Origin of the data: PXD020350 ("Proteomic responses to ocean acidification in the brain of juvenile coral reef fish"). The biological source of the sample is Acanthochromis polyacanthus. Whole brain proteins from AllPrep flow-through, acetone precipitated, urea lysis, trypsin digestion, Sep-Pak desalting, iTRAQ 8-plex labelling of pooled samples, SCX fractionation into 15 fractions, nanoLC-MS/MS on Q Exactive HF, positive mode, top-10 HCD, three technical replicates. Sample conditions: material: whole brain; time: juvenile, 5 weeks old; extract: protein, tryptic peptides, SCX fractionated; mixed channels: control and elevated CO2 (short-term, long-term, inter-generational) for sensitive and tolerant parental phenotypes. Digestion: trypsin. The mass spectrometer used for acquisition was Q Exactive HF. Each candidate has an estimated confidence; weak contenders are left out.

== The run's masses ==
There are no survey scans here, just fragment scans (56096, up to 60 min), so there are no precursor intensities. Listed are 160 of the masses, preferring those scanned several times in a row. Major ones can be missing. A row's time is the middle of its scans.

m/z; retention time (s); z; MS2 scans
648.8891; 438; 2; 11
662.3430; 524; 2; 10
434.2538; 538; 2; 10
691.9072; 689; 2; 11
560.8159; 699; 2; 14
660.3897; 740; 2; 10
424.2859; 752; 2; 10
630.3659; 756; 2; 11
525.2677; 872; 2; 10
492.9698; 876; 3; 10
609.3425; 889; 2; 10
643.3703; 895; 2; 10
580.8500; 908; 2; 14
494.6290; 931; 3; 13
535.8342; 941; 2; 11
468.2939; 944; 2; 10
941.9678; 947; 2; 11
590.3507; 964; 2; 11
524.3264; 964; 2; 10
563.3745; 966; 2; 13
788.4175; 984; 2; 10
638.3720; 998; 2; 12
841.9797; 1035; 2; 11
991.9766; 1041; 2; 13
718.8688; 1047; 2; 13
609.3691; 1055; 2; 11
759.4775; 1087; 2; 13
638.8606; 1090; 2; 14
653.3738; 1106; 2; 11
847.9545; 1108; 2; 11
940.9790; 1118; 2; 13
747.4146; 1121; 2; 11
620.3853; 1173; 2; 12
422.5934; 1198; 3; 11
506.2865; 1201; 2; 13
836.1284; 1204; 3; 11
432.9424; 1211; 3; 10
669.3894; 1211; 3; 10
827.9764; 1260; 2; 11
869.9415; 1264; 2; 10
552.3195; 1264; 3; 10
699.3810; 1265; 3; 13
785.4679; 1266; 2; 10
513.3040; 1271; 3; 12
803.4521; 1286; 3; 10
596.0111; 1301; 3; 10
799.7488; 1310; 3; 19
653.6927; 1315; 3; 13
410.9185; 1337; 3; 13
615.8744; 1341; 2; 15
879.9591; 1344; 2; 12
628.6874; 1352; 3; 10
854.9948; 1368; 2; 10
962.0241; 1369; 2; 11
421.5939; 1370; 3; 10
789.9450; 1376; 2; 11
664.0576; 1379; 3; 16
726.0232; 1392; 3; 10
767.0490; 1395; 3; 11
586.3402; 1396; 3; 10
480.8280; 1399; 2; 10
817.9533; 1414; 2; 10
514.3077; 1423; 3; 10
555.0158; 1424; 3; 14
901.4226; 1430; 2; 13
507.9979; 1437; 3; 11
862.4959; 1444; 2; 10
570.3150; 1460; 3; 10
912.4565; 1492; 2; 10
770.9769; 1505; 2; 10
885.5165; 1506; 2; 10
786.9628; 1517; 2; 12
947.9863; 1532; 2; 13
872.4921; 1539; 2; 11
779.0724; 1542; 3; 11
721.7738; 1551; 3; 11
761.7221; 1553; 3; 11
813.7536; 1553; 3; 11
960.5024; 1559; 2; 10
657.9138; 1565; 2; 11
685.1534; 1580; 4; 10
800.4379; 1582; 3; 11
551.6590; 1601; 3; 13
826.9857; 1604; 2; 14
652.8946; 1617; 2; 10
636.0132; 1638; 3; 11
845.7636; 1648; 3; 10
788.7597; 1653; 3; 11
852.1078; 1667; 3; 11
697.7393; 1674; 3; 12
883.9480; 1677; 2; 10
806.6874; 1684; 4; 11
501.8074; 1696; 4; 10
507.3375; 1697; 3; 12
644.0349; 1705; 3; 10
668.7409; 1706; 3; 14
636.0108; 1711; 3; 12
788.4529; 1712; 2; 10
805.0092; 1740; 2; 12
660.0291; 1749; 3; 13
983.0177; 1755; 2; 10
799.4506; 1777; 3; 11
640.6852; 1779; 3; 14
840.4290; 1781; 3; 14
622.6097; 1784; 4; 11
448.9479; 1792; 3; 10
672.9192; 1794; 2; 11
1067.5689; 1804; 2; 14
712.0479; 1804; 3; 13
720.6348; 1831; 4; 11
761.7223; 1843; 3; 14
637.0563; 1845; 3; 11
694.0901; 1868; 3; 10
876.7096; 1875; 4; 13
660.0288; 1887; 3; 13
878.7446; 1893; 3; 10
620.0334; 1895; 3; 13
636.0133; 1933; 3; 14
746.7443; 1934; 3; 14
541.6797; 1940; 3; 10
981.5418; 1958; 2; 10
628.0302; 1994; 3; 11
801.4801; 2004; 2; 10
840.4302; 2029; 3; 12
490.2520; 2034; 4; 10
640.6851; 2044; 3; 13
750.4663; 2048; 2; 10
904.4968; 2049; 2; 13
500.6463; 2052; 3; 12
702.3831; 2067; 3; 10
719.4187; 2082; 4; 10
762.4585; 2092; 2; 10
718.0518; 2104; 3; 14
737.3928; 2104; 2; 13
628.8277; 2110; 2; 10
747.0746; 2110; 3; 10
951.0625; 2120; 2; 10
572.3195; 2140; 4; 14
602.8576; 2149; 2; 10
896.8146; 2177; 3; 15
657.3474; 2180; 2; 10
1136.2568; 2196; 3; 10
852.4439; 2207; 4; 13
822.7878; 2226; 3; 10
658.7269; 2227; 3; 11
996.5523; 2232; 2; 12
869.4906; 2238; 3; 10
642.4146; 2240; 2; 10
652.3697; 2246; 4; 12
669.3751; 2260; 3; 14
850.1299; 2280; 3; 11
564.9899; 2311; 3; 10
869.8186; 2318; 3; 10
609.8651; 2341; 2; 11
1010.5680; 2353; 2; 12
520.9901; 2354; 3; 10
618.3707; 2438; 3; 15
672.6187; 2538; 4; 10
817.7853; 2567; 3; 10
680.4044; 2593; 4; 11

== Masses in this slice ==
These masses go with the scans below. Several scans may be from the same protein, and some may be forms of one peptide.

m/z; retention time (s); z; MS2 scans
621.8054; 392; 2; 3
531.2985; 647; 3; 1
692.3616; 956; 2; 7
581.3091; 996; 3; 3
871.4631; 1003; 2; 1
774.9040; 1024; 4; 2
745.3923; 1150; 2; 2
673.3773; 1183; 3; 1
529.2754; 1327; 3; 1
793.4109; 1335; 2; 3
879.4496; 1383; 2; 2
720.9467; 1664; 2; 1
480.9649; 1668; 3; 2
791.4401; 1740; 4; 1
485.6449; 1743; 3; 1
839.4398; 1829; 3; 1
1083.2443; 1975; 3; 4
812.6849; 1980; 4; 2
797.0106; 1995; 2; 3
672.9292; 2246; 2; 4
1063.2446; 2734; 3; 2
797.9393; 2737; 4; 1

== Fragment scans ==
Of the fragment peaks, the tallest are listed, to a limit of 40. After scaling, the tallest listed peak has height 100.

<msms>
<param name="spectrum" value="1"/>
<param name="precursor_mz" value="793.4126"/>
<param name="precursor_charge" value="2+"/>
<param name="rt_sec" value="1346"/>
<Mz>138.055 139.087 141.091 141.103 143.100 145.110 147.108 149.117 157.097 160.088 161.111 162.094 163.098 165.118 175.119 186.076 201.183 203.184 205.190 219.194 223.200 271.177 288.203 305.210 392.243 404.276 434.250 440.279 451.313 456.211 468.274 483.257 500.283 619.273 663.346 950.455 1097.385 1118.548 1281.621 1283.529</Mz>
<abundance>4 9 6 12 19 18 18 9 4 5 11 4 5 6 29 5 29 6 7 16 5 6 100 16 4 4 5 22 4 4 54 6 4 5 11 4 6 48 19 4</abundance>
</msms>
Matches: {"[+304.2054]-YPASAEYPDLR": "99%"}
Fragment annotation: y1 = 175.119, y2 = 288.203, y4 = 500.283, y5 = 663.346, y8 = 950.455, y10 = 1118.548, b1 = 468.274, y2-NH3 = 271.177, y4-NH3 = 483.257, a1 = 440.279, int(PASAE) = 456.211, int(PASAEY) = 619.273, intact tag = 305.210

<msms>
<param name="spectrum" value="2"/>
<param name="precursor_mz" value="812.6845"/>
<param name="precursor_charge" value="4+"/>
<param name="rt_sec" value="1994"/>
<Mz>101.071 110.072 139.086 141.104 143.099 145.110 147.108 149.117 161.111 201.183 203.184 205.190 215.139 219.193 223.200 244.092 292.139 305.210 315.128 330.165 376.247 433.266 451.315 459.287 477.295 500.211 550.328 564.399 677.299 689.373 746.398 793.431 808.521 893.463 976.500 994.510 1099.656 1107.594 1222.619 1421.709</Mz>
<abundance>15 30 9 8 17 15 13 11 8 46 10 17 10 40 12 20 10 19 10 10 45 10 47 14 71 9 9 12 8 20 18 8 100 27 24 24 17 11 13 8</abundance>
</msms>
Matches: {"[+304.2054]-ATPN[+0.9840]GFTLDQAIQTGVDNPGHPFIK[+304.2054]": "98%"}
Fragment annotation: y1 = 451.315, y2 = 564.399, y4 = 808.521, y7 = 1099.656, y7^2 = 550.328, y12^2 = 793.431, b1 = 376.247, b2 = 477.295, b4 = 689.373, b5 = 746.398, b6 = 893.463, b7 = 994.510, b8 = 1107.594, b9 = 1222.619, b11 = 1421.709, b2-H2O = 459.287, b7-H2O = 976.500, int(TL) = 215.139, int(DQ) = 244.092, int(PGH) = 292.139, int(DQA) = 315.128, int(TLD) = 330.165, Q immonium = 101.071, H immonium = 110.072, intact tag = 305.210

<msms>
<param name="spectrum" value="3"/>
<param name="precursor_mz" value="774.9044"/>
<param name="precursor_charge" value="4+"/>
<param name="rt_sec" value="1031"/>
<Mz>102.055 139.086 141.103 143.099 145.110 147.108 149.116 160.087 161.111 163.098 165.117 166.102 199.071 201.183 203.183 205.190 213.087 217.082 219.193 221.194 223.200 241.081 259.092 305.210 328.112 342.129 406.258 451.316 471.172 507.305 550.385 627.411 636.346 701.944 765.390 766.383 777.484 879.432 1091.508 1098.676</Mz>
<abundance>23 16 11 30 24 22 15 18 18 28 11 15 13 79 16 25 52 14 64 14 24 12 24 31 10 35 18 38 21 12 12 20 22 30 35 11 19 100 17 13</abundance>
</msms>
Matches: {"[+304.2054]-TTEENPDEESEEPPK[+304.2054]PEVK[+304.2054]": "99%"}
Fragment annotation: y1 = 451.316, y2 = 550.385, y7^2 = 701.944, b1 = 406.258, b2 = 507.305, b3 = 636.346, b4 = 765.390, b5 = 879.432, b7 = 1091.508, int(PDE) = 342.129, int(PDEE) = 471.172, int(PPK[+304.2054]) = 627.411, E immonium = 102.055, intact tag = 305.210

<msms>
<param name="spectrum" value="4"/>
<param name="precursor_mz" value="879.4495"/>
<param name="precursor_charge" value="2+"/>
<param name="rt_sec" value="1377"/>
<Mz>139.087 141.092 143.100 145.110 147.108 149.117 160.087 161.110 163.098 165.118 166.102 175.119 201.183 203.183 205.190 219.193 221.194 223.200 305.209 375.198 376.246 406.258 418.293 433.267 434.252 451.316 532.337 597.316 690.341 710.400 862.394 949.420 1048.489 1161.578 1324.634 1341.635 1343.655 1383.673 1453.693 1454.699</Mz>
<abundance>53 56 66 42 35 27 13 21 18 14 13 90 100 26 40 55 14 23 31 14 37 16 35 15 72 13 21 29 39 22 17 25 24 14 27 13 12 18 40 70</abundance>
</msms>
Matches: {"[+304.2054]-EYLVSGDVSEAER": "99%"}
Fragment annotation: y1 = 175.119, y3 = 375.198, y6 = 690.341, y8 = 862.394, y9 = 949.420, y10 = 1048.489, y11 = 1161.578, y12 = 1324.634, b1 = 434.252, b2 = 597.316, b3 = 710.400, a1 = 406.258

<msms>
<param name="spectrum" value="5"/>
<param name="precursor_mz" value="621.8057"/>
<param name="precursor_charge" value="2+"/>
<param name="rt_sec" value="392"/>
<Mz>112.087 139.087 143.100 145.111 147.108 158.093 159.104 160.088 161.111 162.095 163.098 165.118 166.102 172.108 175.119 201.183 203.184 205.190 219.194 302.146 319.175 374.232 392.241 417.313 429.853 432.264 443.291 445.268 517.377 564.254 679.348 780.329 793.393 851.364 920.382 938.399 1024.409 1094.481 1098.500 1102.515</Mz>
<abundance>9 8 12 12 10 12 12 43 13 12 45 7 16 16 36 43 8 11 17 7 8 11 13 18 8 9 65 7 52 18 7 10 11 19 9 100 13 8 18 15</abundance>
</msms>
Matches: {"[+304.2054]-SASENMSGR": "99%"}
Fragment annotation: y1 = 175.119, y3 = 319.175, y5 = 564.254, y7 = 780.329, y8 = 851.364, b1 = 392.241, b4 = 679.348, b5 = 793.393, y1-NH3 = 158.093, y3-NH3 = 302.146, b2-H2O = 445.268, R-NH3 immonium = 112.087

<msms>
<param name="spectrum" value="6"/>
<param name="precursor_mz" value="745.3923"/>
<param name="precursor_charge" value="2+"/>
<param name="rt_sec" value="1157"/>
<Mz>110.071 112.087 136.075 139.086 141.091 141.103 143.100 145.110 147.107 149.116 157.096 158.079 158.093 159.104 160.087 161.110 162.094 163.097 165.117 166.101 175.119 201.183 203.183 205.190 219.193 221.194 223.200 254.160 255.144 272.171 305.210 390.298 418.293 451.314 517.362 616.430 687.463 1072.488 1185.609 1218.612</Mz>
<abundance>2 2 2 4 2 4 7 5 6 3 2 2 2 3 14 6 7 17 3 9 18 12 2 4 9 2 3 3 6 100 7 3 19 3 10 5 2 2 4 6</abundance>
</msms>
Matches: {"[+304.2054]-IVVAGDDEDPR": "99%"}
Fragment annotation: y1 = 175.119, y2 = 272.171, y10 = 1072.488, b1 = 418.293, b2 = 517.362, b3 = 616.430, b4 = 687.463, b9 = 1218.612, y1-NH3 = 158.093, y2-H2O = 254.160, y2-NH3 = 255.144, a1 = 390.298, R-NH3 immonium = 112.087, intact tag = 305.210

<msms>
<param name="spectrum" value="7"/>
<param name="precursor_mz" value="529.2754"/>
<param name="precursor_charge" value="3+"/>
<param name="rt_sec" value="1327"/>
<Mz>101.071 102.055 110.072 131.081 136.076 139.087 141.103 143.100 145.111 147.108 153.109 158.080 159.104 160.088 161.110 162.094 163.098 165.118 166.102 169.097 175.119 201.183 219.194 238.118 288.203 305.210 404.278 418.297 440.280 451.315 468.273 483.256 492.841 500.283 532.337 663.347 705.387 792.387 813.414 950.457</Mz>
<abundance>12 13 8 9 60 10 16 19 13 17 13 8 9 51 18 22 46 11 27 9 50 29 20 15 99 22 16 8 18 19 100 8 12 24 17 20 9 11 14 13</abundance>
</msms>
Same neutral mass as scan 1, at another charge and at about the same time. Recurring here: that scan's b1, y1, y2, y4, y5 and y8.
Matches: {"[+304.2054]-YPASAEYPDLR": "99%"}
Fragment annotation: y1 = 175.119, y2 = 288.203, y4 = 500.283, y5 = 663.347, y6 = 792.387, y8 = 950.457, b1 = 468.273, y4-NH3 = 483.256, b4-H2O = 705.387, a1 = 440.280, int(PA-CO) = 141.103, int(PA) = 169.097, E immonium = 102.055, Y immonium = 136.076, intact tag = 305.210

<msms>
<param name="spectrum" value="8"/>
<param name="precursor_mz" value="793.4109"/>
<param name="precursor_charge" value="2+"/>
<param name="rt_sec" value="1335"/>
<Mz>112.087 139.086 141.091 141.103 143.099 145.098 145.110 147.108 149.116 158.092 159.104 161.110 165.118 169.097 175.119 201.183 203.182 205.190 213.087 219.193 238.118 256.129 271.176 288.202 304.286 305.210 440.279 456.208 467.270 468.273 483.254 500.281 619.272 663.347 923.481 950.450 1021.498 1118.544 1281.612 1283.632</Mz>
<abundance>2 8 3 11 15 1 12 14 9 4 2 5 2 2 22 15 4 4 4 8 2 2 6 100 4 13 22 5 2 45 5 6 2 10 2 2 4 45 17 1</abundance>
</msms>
Same neutral mass as scan 7, at another charge and at about the same time. The peaks in common include that scan's b1, y1, y2, y4, y5 and y8.
Matches: {"[+304.2054]-YPASAEYPDLR": "99%"}
Fragment annotation: y1 = 175.119, y2 = 288.202, y4 = 500.281, y5 = 663.347, y8 = 950.450, y9 = 1021.498, y10 = 1118.544, b1 = 468.273, b6 = 923.481, y1-NH3 = 158.092, y2-NH3 = 271.176, y4-NH3 = 483.254, a1 = 440.279, int(PA-CO) = 141.103, int(PA) = 169.097, int(PD) = 213.087, int(PAS-H2O) = 238.118, int(PAS) = 256.129, int(PASAE) = 456.208, int(PASAEY) = 619.272, R-NH3 immonium = 112.087, intact tag = 305.210

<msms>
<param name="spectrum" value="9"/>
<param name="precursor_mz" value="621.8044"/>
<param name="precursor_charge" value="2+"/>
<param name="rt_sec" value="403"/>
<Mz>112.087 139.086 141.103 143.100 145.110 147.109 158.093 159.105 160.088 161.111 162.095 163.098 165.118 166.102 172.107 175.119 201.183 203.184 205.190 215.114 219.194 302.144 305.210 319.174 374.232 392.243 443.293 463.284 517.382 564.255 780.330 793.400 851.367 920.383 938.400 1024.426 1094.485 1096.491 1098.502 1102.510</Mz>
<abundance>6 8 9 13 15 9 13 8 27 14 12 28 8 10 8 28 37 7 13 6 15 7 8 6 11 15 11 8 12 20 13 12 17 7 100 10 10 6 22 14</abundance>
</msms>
Same precursor as scan 5 and at about the same time. The peaks in common include scan 5's b1, b5, y1, y3, y5, y7 and y8.
Matches: {"[+304.2054]-SASENMSGR": "99%"}
Fragment annotation: y1 = 175.119, y3 = 319.174, y5 = 564.255, y7 = 780.330, y8 = 851.367, b1 = 392.243, b2 = 463.284, b5 = 793.400, y1-NH3 = 158.093, y2-NH3 = 215.114, y3-NH3 = 302.144, R-NH3 immonium = 112.087, intact tag = 305.210

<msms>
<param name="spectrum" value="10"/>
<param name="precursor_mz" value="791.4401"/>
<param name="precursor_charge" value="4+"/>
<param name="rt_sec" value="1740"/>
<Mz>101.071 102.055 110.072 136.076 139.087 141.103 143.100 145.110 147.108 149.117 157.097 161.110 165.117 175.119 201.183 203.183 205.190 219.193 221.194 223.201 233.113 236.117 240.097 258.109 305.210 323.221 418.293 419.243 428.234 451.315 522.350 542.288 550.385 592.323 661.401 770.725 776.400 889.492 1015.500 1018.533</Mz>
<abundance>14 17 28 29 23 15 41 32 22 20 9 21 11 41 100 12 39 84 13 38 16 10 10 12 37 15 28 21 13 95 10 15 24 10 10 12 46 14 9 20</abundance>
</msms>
Matches: {"[+304.2054]-LQDDLETQELK[+304.2054]EAYAEQVK[+304.2054]": "90%"}
Fragment annotation: y1 = 451.315, y2 = 550.385, b1 = 418.293, b4 = 776.400, b5 = 889.492, b6 = 1018.533, Q immonium = 101.071, E immonium = 102.055, Y immonium = 136.076, intact tag = 305.210

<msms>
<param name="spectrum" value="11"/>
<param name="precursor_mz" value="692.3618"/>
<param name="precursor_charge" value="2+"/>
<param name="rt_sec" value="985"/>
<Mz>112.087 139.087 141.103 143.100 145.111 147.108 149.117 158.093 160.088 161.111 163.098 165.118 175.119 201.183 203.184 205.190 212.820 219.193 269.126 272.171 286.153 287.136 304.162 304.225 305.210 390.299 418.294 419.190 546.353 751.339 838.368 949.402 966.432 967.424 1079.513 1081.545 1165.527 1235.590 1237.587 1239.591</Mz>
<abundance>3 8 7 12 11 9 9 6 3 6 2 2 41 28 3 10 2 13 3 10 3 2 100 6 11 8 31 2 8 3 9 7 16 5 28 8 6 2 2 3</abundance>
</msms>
Matches: {"[+304.2054]-IQSGQFDER": "99%"}
Fragment annotation: y1 = 175.119, y2 = 304.162, y3 = 419.190, y6 = 751.339, y7 = 838.368, y8 = 966.432, b1 = 418.294, b2 = 546.353, y1-NH3 = 158.093, y2-H2O = 286.153, y2-NH3 = 287.136, y8-NH3 = 949.402, a1 = 390.299, R-NH3 immonium = 112.087

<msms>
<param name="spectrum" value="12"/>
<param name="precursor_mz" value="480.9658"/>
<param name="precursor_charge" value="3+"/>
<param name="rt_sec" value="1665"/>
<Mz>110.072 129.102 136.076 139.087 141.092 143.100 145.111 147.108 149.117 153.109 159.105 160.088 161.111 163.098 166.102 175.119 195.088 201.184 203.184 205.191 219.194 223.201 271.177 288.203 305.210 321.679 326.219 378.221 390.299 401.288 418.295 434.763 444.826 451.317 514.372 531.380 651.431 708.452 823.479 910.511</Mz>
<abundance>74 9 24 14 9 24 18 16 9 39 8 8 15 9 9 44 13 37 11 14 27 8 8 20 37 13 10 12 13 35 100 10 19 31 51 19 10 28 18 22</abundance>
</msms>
Matches: {"[+304.2054]-LLSDLSGK[+304.2054]": "50%", "[+304.2054]-IISLDGSK[+304.2054]": "45%"}
Fragment annotation for the first candidate: y1 = 451.317, y4 = 708.452, y5 = 823.479, y6 = 910.511, b1 = 418.295, b2 = 531.380, a1 = 390.299, intact tag = 305.210

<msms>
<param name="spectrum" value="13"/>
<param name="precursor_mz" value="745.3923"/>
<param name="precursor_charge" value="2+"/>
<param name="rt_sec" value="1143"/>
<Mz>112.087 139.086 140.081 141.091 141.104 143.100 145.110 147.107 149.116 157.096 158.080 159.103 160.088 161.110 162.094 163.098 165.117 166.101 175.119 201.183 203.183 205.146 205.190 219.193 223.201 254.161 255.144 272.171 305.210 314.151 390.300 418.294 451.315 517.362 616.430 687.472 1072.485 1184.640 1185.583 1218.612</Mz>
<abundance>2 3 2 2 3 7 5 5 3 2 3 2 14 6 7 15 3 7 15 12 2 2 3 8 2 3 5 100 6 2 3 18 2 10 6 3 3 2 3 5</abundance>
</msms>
The same precursor as scan 6 and at about the same time. Shared peaks include that scan's b1, b2, b3, b4, b9, y1, y2 and y10.
Matches: {"[+304.2054]-IVVAGDDEDPR": "99%"}
Fragment annotation: y1 = 175.119, y2 = 272.171, y10 = 1072.485, b1 = 418.294, b2 = 517.362, b3 = 616.430, b4 = 687.472, b9 = 1218.612, y2-H2O = 254.161, y2-NH3 = 255.144, a1 = 390.300, R-NH3 immonium = 112.087, intact tag = 305.210

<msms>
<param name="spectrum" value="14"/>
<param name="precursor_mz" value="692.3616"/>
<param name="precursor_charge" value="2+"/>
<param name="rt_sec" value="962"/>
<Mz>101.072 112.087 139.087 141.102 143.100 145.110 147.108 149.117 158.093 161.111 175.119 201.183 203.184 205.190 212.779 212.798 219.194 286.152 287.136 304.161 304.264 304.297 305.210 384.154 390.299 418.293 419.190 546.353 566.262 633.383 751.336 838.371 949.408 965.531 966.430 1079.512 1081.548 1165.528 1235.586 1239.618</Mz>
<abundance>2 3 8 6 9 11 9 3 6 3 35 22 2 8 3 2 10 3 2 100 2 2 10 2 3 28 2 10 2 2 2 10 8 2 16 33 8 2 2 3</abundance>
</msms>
Same precursor as scan 11 and at about the same time. Shared peaks include that scan's b1, b2, y1, y2, y3, y6, y7 and y8.
Matches: {"[+304.2054]-IQSGQFDER": "99%"}
Fragment annotation: y1 = 175.119, y2 = 304.161, y3 = 419.190, y4 = 566.262, y6 = 751.336, y7 = 838.371, y8 = 966.430, b1 = 418.293, b2 = 546.353, b3 = 633.383, b6 = 965.531, y1-NH3 = 158.093, y2-H2O = 286.152, y2-NH3 = 287.136, y8-NH3 = 949.408, a1 = 390.299, Q immonium = 101.072, R-NH3 immonium = 112.087, intact tag = 305.210

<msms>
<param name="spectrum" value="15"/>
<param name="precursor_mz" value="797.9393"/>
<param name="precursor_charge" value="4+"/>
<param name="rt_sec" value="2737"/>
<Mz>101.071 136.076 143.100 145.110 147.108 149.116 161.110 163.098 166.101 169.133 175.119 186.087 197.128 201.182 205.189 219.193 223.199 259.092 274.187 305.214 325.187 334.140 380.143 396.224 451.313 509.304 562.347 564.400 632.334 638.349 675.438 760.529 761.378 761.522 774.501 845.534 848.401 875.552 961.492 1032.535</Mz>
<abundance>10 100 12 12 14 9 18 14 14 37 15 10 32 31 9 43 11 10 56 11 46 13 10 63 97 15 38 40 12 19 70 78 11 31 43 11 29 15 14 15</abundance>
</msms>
Matches: {"[+304.2054]-TVGLVAGDEESYEVFADLLDPVIK[+304.2054] via the M+1 peak": "90%"}
Fragment annotation: y1 = 451.313, y2 = 564.400, y4 = 760.529, y5 = 875.552, b3 = 562.347, b4 = 675.438, b5 = 774.501, b6 = 845.534, y2-NH3^2 = 274.187, int(PV-CO) = 169.133, int(PV) = 197.128, int(EE) = 259.092, int(FAD) = 334.140, int(ESY) = 380.143, Y immonium = 136.076, intact tag = 305.214

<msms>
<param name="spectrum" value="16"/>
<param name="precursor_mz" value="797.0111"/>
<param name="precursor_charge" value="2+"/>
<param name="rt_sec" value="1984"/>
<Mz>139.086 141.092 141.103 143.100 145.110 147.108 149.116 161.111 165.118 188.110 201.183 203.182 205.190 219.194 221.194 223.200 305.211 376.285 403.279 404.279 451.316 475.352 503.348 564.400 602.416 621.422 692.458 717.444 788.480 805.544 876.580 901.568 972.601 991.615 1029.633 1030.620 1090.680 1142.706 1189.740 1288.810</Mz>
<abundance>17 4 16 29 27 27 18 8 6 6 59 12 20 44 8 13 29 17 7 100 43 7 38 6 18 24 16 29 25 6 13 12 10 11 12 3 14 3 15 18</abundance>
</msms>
Matches: {"[+304.2054]-VVVDALAGLK[+304.2054]": "99%"}
Fragment annotation: y1 = 451.316, y2 = 564.400, y3 = 621.422, y4 = 692.458, y5 = 805.544, y5^2 = 403.279, y6 = 876.580, y7 = 991.615, y8 = 1090.680, y9 = 1189.740, b1 = 404.279, b2 = 503.348, b3 = 602.416, b4 = 717.444, b5 = 788.480, b6 = 901.568, b7 = 972.601, b8 = 1029.633, b9 = 1142.706, a1 = 376.285, a2 = 475.352, intact tag = 305.211

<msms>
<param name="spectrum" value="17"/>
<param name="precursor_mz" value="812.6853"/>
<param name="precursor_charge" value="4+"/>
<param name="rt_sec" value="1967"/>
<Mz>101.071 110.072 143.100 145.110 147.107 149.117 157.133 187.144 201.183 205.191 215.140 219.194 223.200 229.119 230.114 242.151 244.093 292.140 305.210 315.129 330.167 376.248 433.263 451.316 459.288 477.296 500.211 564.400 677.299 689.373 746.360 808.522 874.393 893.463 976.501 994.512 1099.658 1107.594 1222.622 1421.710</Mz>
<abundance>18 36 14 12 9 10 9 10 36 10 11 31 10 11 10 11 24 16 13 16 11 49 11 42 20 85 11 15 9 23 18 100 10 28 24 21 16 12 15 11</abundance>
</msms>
The same precursor as scan 2 and at about the same time. The peaks in common include scan 2's b7, b8, b9, b11, y1, y2, y4 and y7.
Matches: {"[+304.2054]-ATPN[+0.9840]GFTLDQAIQTGVDNPGHPFIK[+304.2054]": "98%"}
Fragment annotation: y1 = 451.316, y2 = 564.400, y4 = 808.522, y7 = 1099.658, b1 = 376.248, b2 = 477.296, b4 = 689.373, b6 = 893.463, b7 = 994.512, b8 = 1107.594, b9 = 1222.622, b11 = 1421.710, b2-H2O = 459.288, b7-H2O = 976.501, int(TL-CO) = 187.144, int(TL) = 215.140, int(LD) = 229.119, int(QT) = 230.114, int(IQ) = 242.151, int(DQ) = 244.093, int(PGH) = 292.140, int(DQA) = 315.129, int(TLD) = 330.167, Q immonium = 101.071, H immonium = 110.072, intact tag = 305.210

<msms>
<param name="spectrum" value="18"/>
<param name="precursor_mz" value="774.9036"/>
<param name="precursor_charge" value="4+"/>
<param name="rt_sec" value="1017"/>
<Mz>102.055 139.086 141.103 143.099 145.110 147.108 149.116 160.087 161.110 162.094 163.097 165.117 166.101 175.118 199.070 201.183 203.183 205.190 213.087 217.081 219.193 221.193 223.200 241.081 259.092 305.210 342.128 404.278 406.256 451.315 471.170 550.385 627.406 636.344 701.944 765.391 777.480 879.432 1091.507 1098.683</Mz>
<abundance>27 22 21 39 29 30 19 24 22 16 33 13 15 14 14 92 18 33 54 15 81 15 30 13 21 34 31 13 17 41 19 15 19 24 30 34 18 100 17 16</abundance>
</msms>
Same precursor as scan 3 and at about the same time. The peaks in common include that scan's b1, b3, b4, b5, b7, y1, y2 and y7^2.
Matches: {"[+304.2054]-TTEENPDEESEEPPK[+304.2054]PEVK[+304.2054]": "90%"}
Fragment annotation: y1 = 451.315, y2 = 550.385, y7^2 = 701.944, b1 = 406.256, b3 = 636.344, b4 = 765.391, b5 = 879.432, b7 = 1091.507, int(PDE) = 342.128, int(PDEE) = 471.170, int(PPK[+304.2054]) = 627.406, E immonium = 102.055, intact tag = 305.210

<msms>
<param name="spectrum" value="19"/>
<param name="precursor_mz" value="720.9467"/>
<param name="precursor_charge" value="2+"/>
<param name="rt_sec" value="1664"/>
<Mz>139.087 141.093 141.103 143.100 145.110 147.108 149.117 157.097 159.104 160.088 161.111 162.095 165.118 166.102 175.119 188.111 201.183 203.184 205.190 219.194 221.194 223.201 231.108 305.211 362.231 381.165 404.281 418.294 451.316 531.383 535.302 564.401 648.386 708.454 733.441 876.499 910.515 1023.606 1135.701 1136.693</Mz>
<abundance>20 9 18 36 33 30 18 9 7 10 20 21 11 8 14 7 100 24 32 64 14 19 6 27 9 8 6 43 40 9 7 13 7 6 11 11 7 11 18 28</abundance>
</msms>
Matches: {"[+304.2054]-LLSDLSGK[+304.2054]": "98%"}
Fragment annotation: y1 = 451.316, y4 = 708.454, y6 = 910.515, y7 = 1023.606, b1 = 418.294, b2 = 531.383, b4 = 733.441, intact tag = 305.211

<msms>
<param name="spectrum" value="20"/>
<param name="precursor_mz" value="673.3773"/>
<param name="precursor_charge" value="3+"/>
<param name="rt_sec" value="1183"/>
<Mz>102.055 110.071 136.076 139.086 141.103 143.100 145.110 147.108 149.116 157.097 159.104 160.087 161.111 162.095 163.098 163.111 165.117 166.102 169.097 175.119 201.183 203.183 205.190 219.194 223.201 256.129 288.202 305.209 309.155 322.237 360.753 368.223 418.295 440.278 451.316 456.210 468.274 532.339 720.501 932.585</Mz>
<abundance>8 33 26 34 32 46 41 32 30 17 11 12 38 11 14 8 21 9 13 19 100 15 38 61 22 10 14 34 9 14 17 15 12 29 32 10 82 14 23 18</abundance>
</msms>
Compared with scan 1, this peptide measures about 432.30 Da heavier. Shared peaks include scan 1's b1. Shifted by that mass: that scan's y2 to 720.501 (y3 here), y4 to 932.585 (y5 here).
Matches: {"[+304.2054]-YPASAEYPDLRK[+304.2054]": "90%"}
Fragment annotation: y1 = 451.316, y3 = 720.501, y3^2 = 360.753, y5 = 932.585, b1 = 468.274, a1 = 440.278, int(PAS) = 256.129, int(PASAE) = 456.210, E immonium = 102.055, Y immonium = 136.076, intact tag = 305.209

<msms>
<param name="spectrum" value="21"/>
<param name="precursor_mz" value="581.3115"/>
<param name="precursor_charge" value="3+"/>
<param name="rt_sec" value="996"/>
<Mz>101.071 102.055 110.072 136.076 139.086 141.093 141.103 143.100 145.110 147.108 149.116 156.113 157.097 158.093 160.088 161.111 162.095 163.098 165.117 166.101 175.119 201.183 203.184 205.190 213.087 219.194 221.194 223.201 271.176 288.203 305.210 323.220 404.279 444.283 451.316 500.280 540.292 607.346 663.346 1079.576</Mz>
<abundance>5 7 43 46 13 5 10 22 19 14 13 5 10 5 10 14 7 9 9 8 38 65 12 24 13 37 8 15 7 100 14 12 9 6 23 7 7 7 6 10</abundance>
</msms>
Against scan 1, the neutral mass is about 156.10 Da heavier. Recurring here: scan 1's y1, y2, y4 and y5.
Matches: {"[+304.2054]-RYPASAEYPDLR": "90%"}
Fragment annotation: y1 = 175.119, y2 = 288.203, y4 = 500.280, y5 = 663.346, b7 = 1079.576, b7^2 = 540.292, y1-NH3 = 158.093, y2-NH3 = 271.176, b2-NH3 = 607.346, E immonium = 102.055, Y immonium = 136.076, intact tag = 305.210

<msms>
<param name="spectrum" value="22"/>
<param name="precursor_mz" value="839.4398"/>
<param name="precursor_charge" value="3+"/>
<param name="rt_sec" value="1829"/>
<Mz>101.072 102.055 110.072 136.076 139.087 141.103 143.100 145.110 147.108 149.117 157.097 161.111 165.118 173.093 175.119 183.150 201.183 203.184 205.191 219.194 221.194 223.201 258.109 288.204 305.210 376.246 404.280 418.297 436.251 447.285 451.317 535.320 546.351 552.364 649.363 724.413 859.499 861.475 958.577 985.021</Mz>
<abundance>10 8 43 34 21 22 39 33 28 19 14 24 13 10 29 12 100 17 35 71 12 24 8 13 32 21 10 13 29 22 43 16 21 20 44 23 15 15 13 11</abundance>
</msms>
Matches: {"[+304.2054]-MVNPIVQEYFEHGDTK[+304.2054] via the M+1 peak": "95%"}
Fragment annotation: y1 = 451.317, y2 = 552.364, y4 = 724.413, y5 = 861.475, b1 = 436.251, b2 = 535.320, b3 = 649.363, b5 = 859.499, Q immonium = 101.072, E immonium = 102.055, H immonium = 110.072, Y immonium = 136.076, intact tag = 305.210

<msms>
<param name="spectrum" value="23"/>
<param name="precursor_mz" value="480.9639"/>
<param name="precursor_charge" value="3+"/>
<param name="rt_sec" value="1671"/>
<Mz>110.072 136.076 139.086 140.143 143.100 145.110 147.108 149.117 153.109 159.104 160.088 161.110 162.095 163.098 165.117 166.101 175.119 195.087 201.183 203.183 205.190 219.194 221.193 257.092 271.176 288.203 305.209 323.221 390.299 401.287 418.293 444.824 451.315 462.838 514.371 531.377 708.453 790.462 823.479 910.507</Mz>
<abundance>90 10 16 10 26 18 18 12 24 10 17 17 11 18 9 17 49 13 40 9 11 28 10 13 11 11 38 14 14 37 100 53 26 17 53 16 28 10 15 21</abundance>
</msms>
Matches: {"[+304.2054]-IISLDGSK[+304.2054]": "30%", "[+304.2054]-LLSDLSGK[+304.2054]": "25%", "other": "45%"}
Fragment annotation for the first candidate: y1 = 451.315, y5 = 823.479, y6 = 910.507, b1 = 418.293, b2 = 531.377, a1 = 390.299, intact tag = 305.209

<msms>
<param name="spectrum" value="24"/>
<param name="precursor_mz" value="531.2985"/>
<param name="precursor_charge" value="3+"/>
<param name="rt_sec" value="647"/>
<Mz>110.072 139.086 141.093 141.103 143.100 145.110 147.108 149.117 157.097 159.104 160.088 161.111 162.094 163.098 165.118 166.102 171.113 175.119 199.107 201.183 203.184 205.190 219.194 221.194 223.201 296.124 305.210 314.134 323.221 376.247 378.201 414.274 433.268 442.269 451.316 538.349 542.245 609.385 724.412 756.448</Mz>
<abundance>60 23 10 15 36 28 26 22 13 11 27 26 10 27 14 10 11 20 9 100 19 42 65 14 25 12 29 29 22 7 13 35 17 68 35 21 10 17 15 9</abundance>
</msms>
Matches: {"[+304.2054]-HPTDLDASK[+304.2054]": "99%"}
Fragment annotation: y1 = 451.316, y2 = 538.349, y3 = 609.385, y4 = 724.412, b1 = 442.269, b4^2 = 378.201, a1 = 414.274, int(PTD-H2O) = 296.124, int(PTD) = 314.134, int(PTDLD) = 542.245, H immonium = 110.072, intact tag = 305.210

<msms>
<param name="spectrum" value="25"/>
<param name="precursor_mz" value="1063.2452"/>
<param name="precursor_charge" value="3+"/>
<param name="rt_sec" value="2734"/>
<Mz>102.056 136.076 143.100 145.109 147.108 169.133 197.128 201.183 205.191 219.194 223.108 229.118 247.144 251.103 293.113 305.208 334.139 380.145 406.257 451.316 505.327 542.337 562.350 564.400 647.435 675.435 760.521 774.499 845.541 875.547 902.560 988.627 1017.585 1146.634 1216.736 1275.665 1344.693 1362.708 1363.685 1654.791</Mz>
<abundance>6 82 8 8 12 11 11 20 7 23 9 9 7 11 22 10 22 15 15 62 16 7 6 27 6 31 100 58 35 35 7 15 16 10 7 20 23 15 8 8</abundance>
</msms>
Matches: {"[+304.2054]-TVGLVAGDEESYEVFADLLDPVIK[+304.2054]": "99%"}
Fragment annotation: y1 = 451.316, y2 = 564.400, y4 = 760.521, y5 = 875.547, y6 = 988.627, y8 = 1216.736, b1 = 406.257, b2 = 505.327, b3 = 562.350, b4 = 675.435, b5 = 774.499, b6 = 845.541, b7 = 902.560, b8 = 1017.585, b9 = 1146.634, b10 = 1275.665, b11 = 1362.708, b13 = 1654.791, b11-H2O = 1344.693, a4 = 647.435, int(PV-CO) = 169.133, int(PV) = 197.128, int(SY-CO) = 223.108, int(EV) = 229.118, int(VF) = 247.144, int(SY) = 251.103, int(YE) = 293.113, int(FAD) = 334.139, int(ESY) = 380.145, E immonium = 102.056, Y immonium = 136.076

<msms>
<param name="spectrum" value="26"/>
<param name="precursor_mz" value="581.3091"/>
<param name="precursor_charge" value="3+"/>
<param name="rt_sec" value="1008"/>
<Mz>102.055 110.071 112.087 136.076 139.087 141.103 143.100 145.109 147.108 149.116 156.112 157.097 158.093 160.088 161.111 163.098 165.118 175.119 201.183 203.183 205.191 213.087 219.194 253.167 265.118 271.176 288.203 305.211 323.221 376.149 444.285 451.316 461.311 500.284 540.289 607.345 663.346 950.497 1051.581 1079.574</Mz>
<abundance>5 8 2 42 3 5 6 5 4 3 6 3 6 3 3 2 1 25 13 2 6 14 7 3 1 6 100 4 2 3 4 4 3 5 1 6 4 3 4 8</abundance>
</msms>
The same precursor as scan 21 and at about the same time. Recurring here: scan 21's b7, b7^2, y1, y2, y4 and y5.
Matches: {"[+304.2054]-RYPASAEYPDLR": "90%"}
Fragment annotation: y1 = 175.119, y2 = 288.203, y4 = 500.284, y5 = 663.346, b1 = 461.311, b7 = 1079.574, b7^2 = 540.289, y1-NH3 = 158.093, y2-NH3 = 271.176, b2-NH3 = 607.345, a7 = 1051.581, int(PD) = 213.087, int(YPD) = 376.149, E immonium = 102.055, R-NH3 immonium = 112.087, Y immonium = 136.076, intact tag = 305.211

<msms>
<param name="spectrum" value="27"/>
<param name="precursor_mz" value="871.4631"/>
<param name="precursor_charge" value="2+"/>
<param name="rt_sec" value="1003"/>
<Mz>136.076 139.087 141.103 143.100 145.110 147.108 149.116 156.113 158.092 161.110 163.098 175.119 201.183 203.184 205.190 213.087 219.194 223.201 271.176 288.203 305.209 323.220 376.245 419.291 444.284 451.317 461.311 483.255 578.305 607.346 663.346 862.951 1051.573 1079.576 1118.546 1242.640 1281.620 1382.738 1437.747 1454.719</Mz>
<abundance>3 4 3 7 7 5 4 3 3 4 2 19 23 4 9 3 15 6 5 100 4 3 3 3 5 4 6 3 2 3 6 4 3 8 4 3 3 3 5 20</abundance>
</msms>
Same neutral mass as scan 21, in a different charge state and at about the same time. Shared peaks include that scan's b7, y1, y2 and y5.
Matches: {"[+304.2054]-RYPASAEYPDLR": "99%"}
Fragment annotation: y1 = 175.119, y2 = 288.203, y5 = 663.346, y10 = 1118.546, y11 = 1281.620, b1 = 461.311, b7 = 1079.576, b8 = 1242.640, b10 = 1454.719, y1-NH3 = 158.092, y2-NH3 = 271.176, y4-NH3 = 483.255, b2-NH3 = 607.346, parent-NH3^2 = 862.951, int(PD) = 213.087, Y immonium = 136.076

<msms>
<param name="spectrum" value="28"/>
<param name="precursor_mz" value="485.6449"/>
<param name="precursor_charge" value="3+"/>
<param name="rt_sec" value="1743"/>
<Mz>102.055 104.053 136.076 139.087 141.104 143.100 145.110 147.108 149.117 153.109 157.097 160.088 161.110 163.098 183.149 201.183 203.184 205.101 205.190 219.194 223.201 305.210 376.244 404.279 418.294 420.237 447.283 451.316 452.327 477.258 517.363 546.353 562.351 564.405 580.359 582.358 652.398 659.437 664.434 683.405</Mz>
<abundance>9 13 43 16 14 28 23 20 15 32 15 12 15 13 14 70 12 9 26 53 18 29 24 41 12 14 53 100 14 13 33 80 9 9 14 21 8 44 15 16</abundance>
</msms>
Matches: {"[+304.2054]-AAVLLTMK[+304.2054]": "99%"}
Fragment annotation: y1 = 451.316, y2 = 582.358, y3 = 683.405, b1 = 376.244, b2 = 447.283, b3 = 546.353, b4 = 659.437, M immonium = 104.053, intact tag = 305.210

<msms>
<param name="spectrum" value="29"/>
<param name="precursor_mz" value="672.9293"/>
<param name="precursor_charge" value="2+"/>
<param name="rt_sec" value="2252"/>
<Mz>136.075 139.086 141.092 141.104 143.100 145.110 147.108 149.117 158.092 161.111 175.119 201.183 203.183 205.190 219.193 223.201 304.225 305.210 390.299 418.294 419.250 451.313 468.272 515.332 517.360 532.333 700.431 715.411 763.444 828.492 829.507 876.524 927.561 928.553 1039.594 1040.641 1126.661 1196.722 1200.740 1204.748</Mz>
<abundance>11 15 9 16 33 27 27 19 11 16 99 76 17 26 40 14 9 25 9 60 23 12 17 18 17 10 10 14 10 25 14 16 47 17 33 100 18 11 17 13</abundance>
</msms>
Matches: {"[+304.2054]-LVLAENLLR": "99%"}
Fragment annotation: y1 = 175.119, y4 = 515.332, y6 = 715.411, y7 = 828.492, y8 = 927.561, b1 = 418.294, b2 = 517.360, y1-NH3 = 158.092, b7-NH3 = 1040.641, a1 = 390.299, intact tag = 305.210

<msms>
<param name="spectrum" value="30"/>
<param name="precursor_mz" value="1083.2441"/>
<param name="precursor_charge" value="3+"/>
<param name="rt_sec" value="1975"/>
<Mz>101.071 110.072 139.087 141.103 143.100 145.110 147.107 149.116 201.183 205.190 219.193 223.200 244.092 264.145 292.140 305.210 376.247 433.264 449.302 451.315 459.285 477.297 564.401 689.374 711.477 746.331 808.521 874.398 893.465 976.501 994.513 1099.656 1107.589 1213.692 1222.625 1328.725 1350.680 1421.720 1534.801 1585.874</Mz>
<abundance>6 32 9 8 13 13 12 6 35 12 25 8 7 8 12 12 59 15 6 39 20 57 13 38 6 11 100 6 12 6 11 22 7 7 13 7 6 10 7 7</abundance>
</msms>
The same neutral mass as scan 2, at another charge and at about the same time. Recurring here: that scan's b7, b8, b9, b11, y1, y2, y4 and y7.
Matches: {"[+304.2054]-ATPN[+0.9840]GFTLDQAIQTGVDNPGHPFIK[+304.2054]": "98%"}
Fragment annotation: y1 = 451.315, y2 = 564.401, y4 = 808.521, y7 = 1099.656, y8 = 1213.692, y9 = 1328.725, y12 = 1585.874, b1 = 376.247, b2 = 477.297, b4 = 689.374, b6 = 893.465, b7 = 994.513, b8 = 1107.589, b9 = 1222.625, b10 = 1350.680, b11 = 1421.720, b12 = 1534.801, b2-H2O = 459.285, b7-H2O = 976.501, a2 = 449.302, int(DQ) = 244.092, int(PGH) = 292.140, Q immonium = 101.071, H immonium = 110.072, intact tag = 305.210

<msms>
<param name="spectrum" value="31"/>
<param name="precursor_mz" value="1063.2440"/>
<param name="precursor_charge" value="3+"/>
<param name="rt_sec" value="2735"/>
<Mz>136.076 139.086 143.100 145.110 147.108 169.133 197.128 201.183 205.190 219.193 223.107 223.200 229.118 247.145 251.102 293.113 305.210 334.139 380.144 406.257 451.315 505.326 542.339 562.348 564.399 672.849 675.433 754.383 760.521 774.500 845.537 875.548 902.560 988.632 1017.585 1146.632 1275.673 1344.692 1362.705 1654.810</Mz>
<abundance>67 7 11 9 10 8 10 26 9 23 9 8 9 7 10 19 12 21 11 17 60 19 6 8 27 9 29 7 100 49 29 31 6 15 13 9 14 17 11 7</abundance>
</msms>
Same precursor as scan 25 and at about the same time. The peaks in common include scan 25's b10, b11, b13, y1, y2, y4, y5 and y6.
Matches: {"[+304.2054]-TVGLVAGDEESYEVFADLLDPVIK[+304.2054]": "99%"}
Fragment annotation: y1 = 451.315, y2 = 564.399, y4 = 760.521, y5 = 875.548, y6 = 988.632, b1 = 406.257, b2 = 505.326, b3 = 562.348, b4 = 675.433, b5 = 774.500, b6 = 845.537, b7 = 902.560, b8 = 1017.585, b9 = 1146.632, b10 = 1275.673, b11 = 1362.705, b13 = 1654.810, b11-H2O = 1344.692, int(PV-CO) = 169.133, int(PV) = 197.128, int(SY-CO) = 223.107, int(EV) = 229.118, int(VF) = 247.145, int(SY) = 251.102, int(YE) = 293.113, int(FAD) = 334.139, int(ESY) = 380.144, Y immonium = 136.076, intact tag = 305.210

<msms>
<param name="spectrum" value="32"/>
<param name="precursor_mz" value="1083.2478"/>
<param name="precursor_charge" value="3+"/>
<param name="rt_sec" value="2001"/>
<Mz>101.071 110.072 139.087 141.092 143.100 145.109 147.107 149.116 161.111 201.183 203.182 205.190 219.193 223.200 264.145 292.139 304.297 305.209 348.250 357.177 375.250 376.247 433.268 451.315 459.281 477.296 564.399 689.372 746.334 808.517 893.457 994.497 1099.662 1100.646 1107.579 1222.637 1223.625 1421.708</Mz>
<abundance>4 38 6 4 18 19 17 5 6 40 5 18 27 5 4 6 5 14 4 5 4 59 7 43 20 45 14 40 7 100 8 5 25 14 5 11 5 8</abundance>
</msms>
The same neutral mass as scan 17, at another charge. The peaks in common include scan 17's b7, b8, b9, b11, y1, y2, y4 and y7.
Matches: {"[+304.2054]-ATPN[+0.9840]GFTLDQAIQTGVDNPGHPFIK[+304.2054]": "98%"}
Fragment annotation: y1 = 451.315, y2 = 564.399, y4 = 808.517, y7 = 1099.662, b1 = 376.247, b2 = 477.296, b4 = 689.372, b6 = 893.457, b7 = 994.497, b8 = 1107.579, b9 = 1222.637, b11 = 1421.708, b2-H2O = 459.281, a1 = 348.250, int(PGH) = 292.139, Q immonium = 101.071, H immonium = 110.072, intact tag = 305.209

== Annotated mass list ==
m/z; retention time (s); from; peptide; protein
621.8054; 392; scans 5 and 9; [+304.2054]-SASENMSGR; Mitochondrial fission factor (A0A3Q1F1Q8)
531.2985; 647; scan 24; [+304.2054]-HPTDLDASK[+304.2054]; Creatine kinase U-type, mitochondrial (A0A3Q1FIJ3)
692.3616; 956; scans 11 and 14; [+304.2054]-IQSGQFDER; Creatine kinase U-type, mitochondrial (A0A3Q1FIJ3)
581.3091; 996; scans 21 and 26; [+304.2054]-RYPASAEYPDLR; Creatine kinase U-type, mitochondrial (A0A3Q1FIJ3)
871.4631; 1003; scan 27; [+304.2054]-RYPASAEYPDLR; Creatine kinase U-type, mitochondrial (A0A3Q1FIJ3)
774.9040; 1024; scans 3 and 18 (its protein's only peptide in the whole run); [+304.2054]-TTEENPDEESEEPPK[+304.2054]PEVK[+304.2054]; Nuclear pore complex protein Nup50 (A0A3Q1G8U4) (rests on one peptide)
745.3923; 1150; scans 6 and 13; [+304.2054]-IVVAGDDEDPR; Mitochondrial fission factor (A0A3Q1F1Q8)
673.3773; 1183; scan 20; [+304.2054]-YPASAEYPDLRK[+304.2054]; Creatine kinase U-type, mitochondrial (A0A3Q1FIJ3)
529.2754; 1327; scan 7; [+304.2054]-YPASAEYPDLR; Creatine kinase U-type, mitochondrial (A0A3Q1FIJ3)
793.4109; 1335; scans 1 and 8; [+304.2054]-YPASAEYPDLR; Creatine kinase U-type, mitochondrial (A0A3Q1FIJ3)
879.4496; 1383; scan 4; [+304.2054]-EYLVSGDVSEAER; Programmed cell death protein 4 (A0A3Q1HTH7)
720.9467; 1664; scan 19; [+304.2054]-LLSDLSGK[+304.2054]; Programmed cell death protein 4 (A0A3Q1HTH7)
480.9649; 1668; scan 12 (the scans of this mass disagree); [+304.2054]-LLSDLSGK[+304.2054] (uncertain); Programmed cell death protein 4 (A0A3Q1HTH7), if the peptide is right
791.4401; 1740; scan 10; [+304.2054]-LQDDLETQELK[+304.2054]EAYAEQVK[+304.2054]; BCL2-associated athanogene 6 (A0A3Q1G8X0)
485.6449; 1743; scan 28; [+304.2054]-AAVLLTMK[+304.2054]; Programmed cell death protein 4 (A0A3Q1HTH7)
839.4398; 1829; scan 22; [+304.2054]-MVNPIVQEYFEHGDTK[+304.2054] via the M+1 peak; Programmed cell death protein 4 (A0A3Q1HTH7)
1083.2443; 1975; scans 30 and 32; [+304.2054]-ATPN[+0.9840]GFTLDQAIQTGVDNPGHPFIK[+304.2054]; Creatine kinase U-type, mitochondrial (A0A3Q1FIJ3)
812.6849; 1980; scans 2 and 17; [+304.2054]-ATPN[+0.9840]GFTLDQAIQTGVDNPGHPFIK[+304.2054]; Creatine kinase U-type, mitochondrial (A0A3Q1FIJ3)
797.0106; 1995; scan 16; [+304.2054]-VVVDALAGLK[+304.2054]; Creatine kinase U-type, mitochondrial (A0A3Q1FIJ3)
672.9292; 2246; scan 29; [+304.2054]-LVLAENLLR; BCL2-associated athanogene 6 (A0A3Q1G8X0)
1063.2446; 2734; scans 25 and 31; [+304.2054]-TVGLVAGDEESYEVFADLLDPVIK[+304.2054]; Creatine kinase U-type, mitochondrial (A0A3Q1FIJ3)
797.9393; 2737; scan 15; [+304.2054]-TVGLVAGDEESYEVFADLLDPVIK[+304.2054] via the M+1 peak; Creatine kinase U-type, mitochondrial (A0A3Q1FIJ3)

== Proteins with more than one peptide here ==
- Scans 1, 2, 7, 8, 11, 14, 15, 16, 17, 20, 21, 24, 25, 26, 27, 30, 31 and 32: 8 peptides of Creatine kinase U-type, mitochondrial (A0A3Q1FIJ3). These scans cover residues 45-57, 78-126, 139-156 and 189-198 of its 415 residues.
- Scans 4, 19, 22 and 28: 4 peptides of Programmed cell death protein 4 (A0A3Q1HTH7). These scans cover residues 159-174, 214-221, 290-297 and 329-341 of its 458 residues. Scan 12 may belong here too.
- Scans 5, 6, 9 and 13: 2 peptides of Mitochondrial fission factor (A0A3Q1F1Q8). These scans cover residues 69-79 and 144-152 of its 288 residues.
- Scans 10 and 29: 2 peptides of BCL2-associated athanogene 6 (A0A3Q1G8X0). These scans cover residues 185-193 and 1171-1189 of its 1218 residues.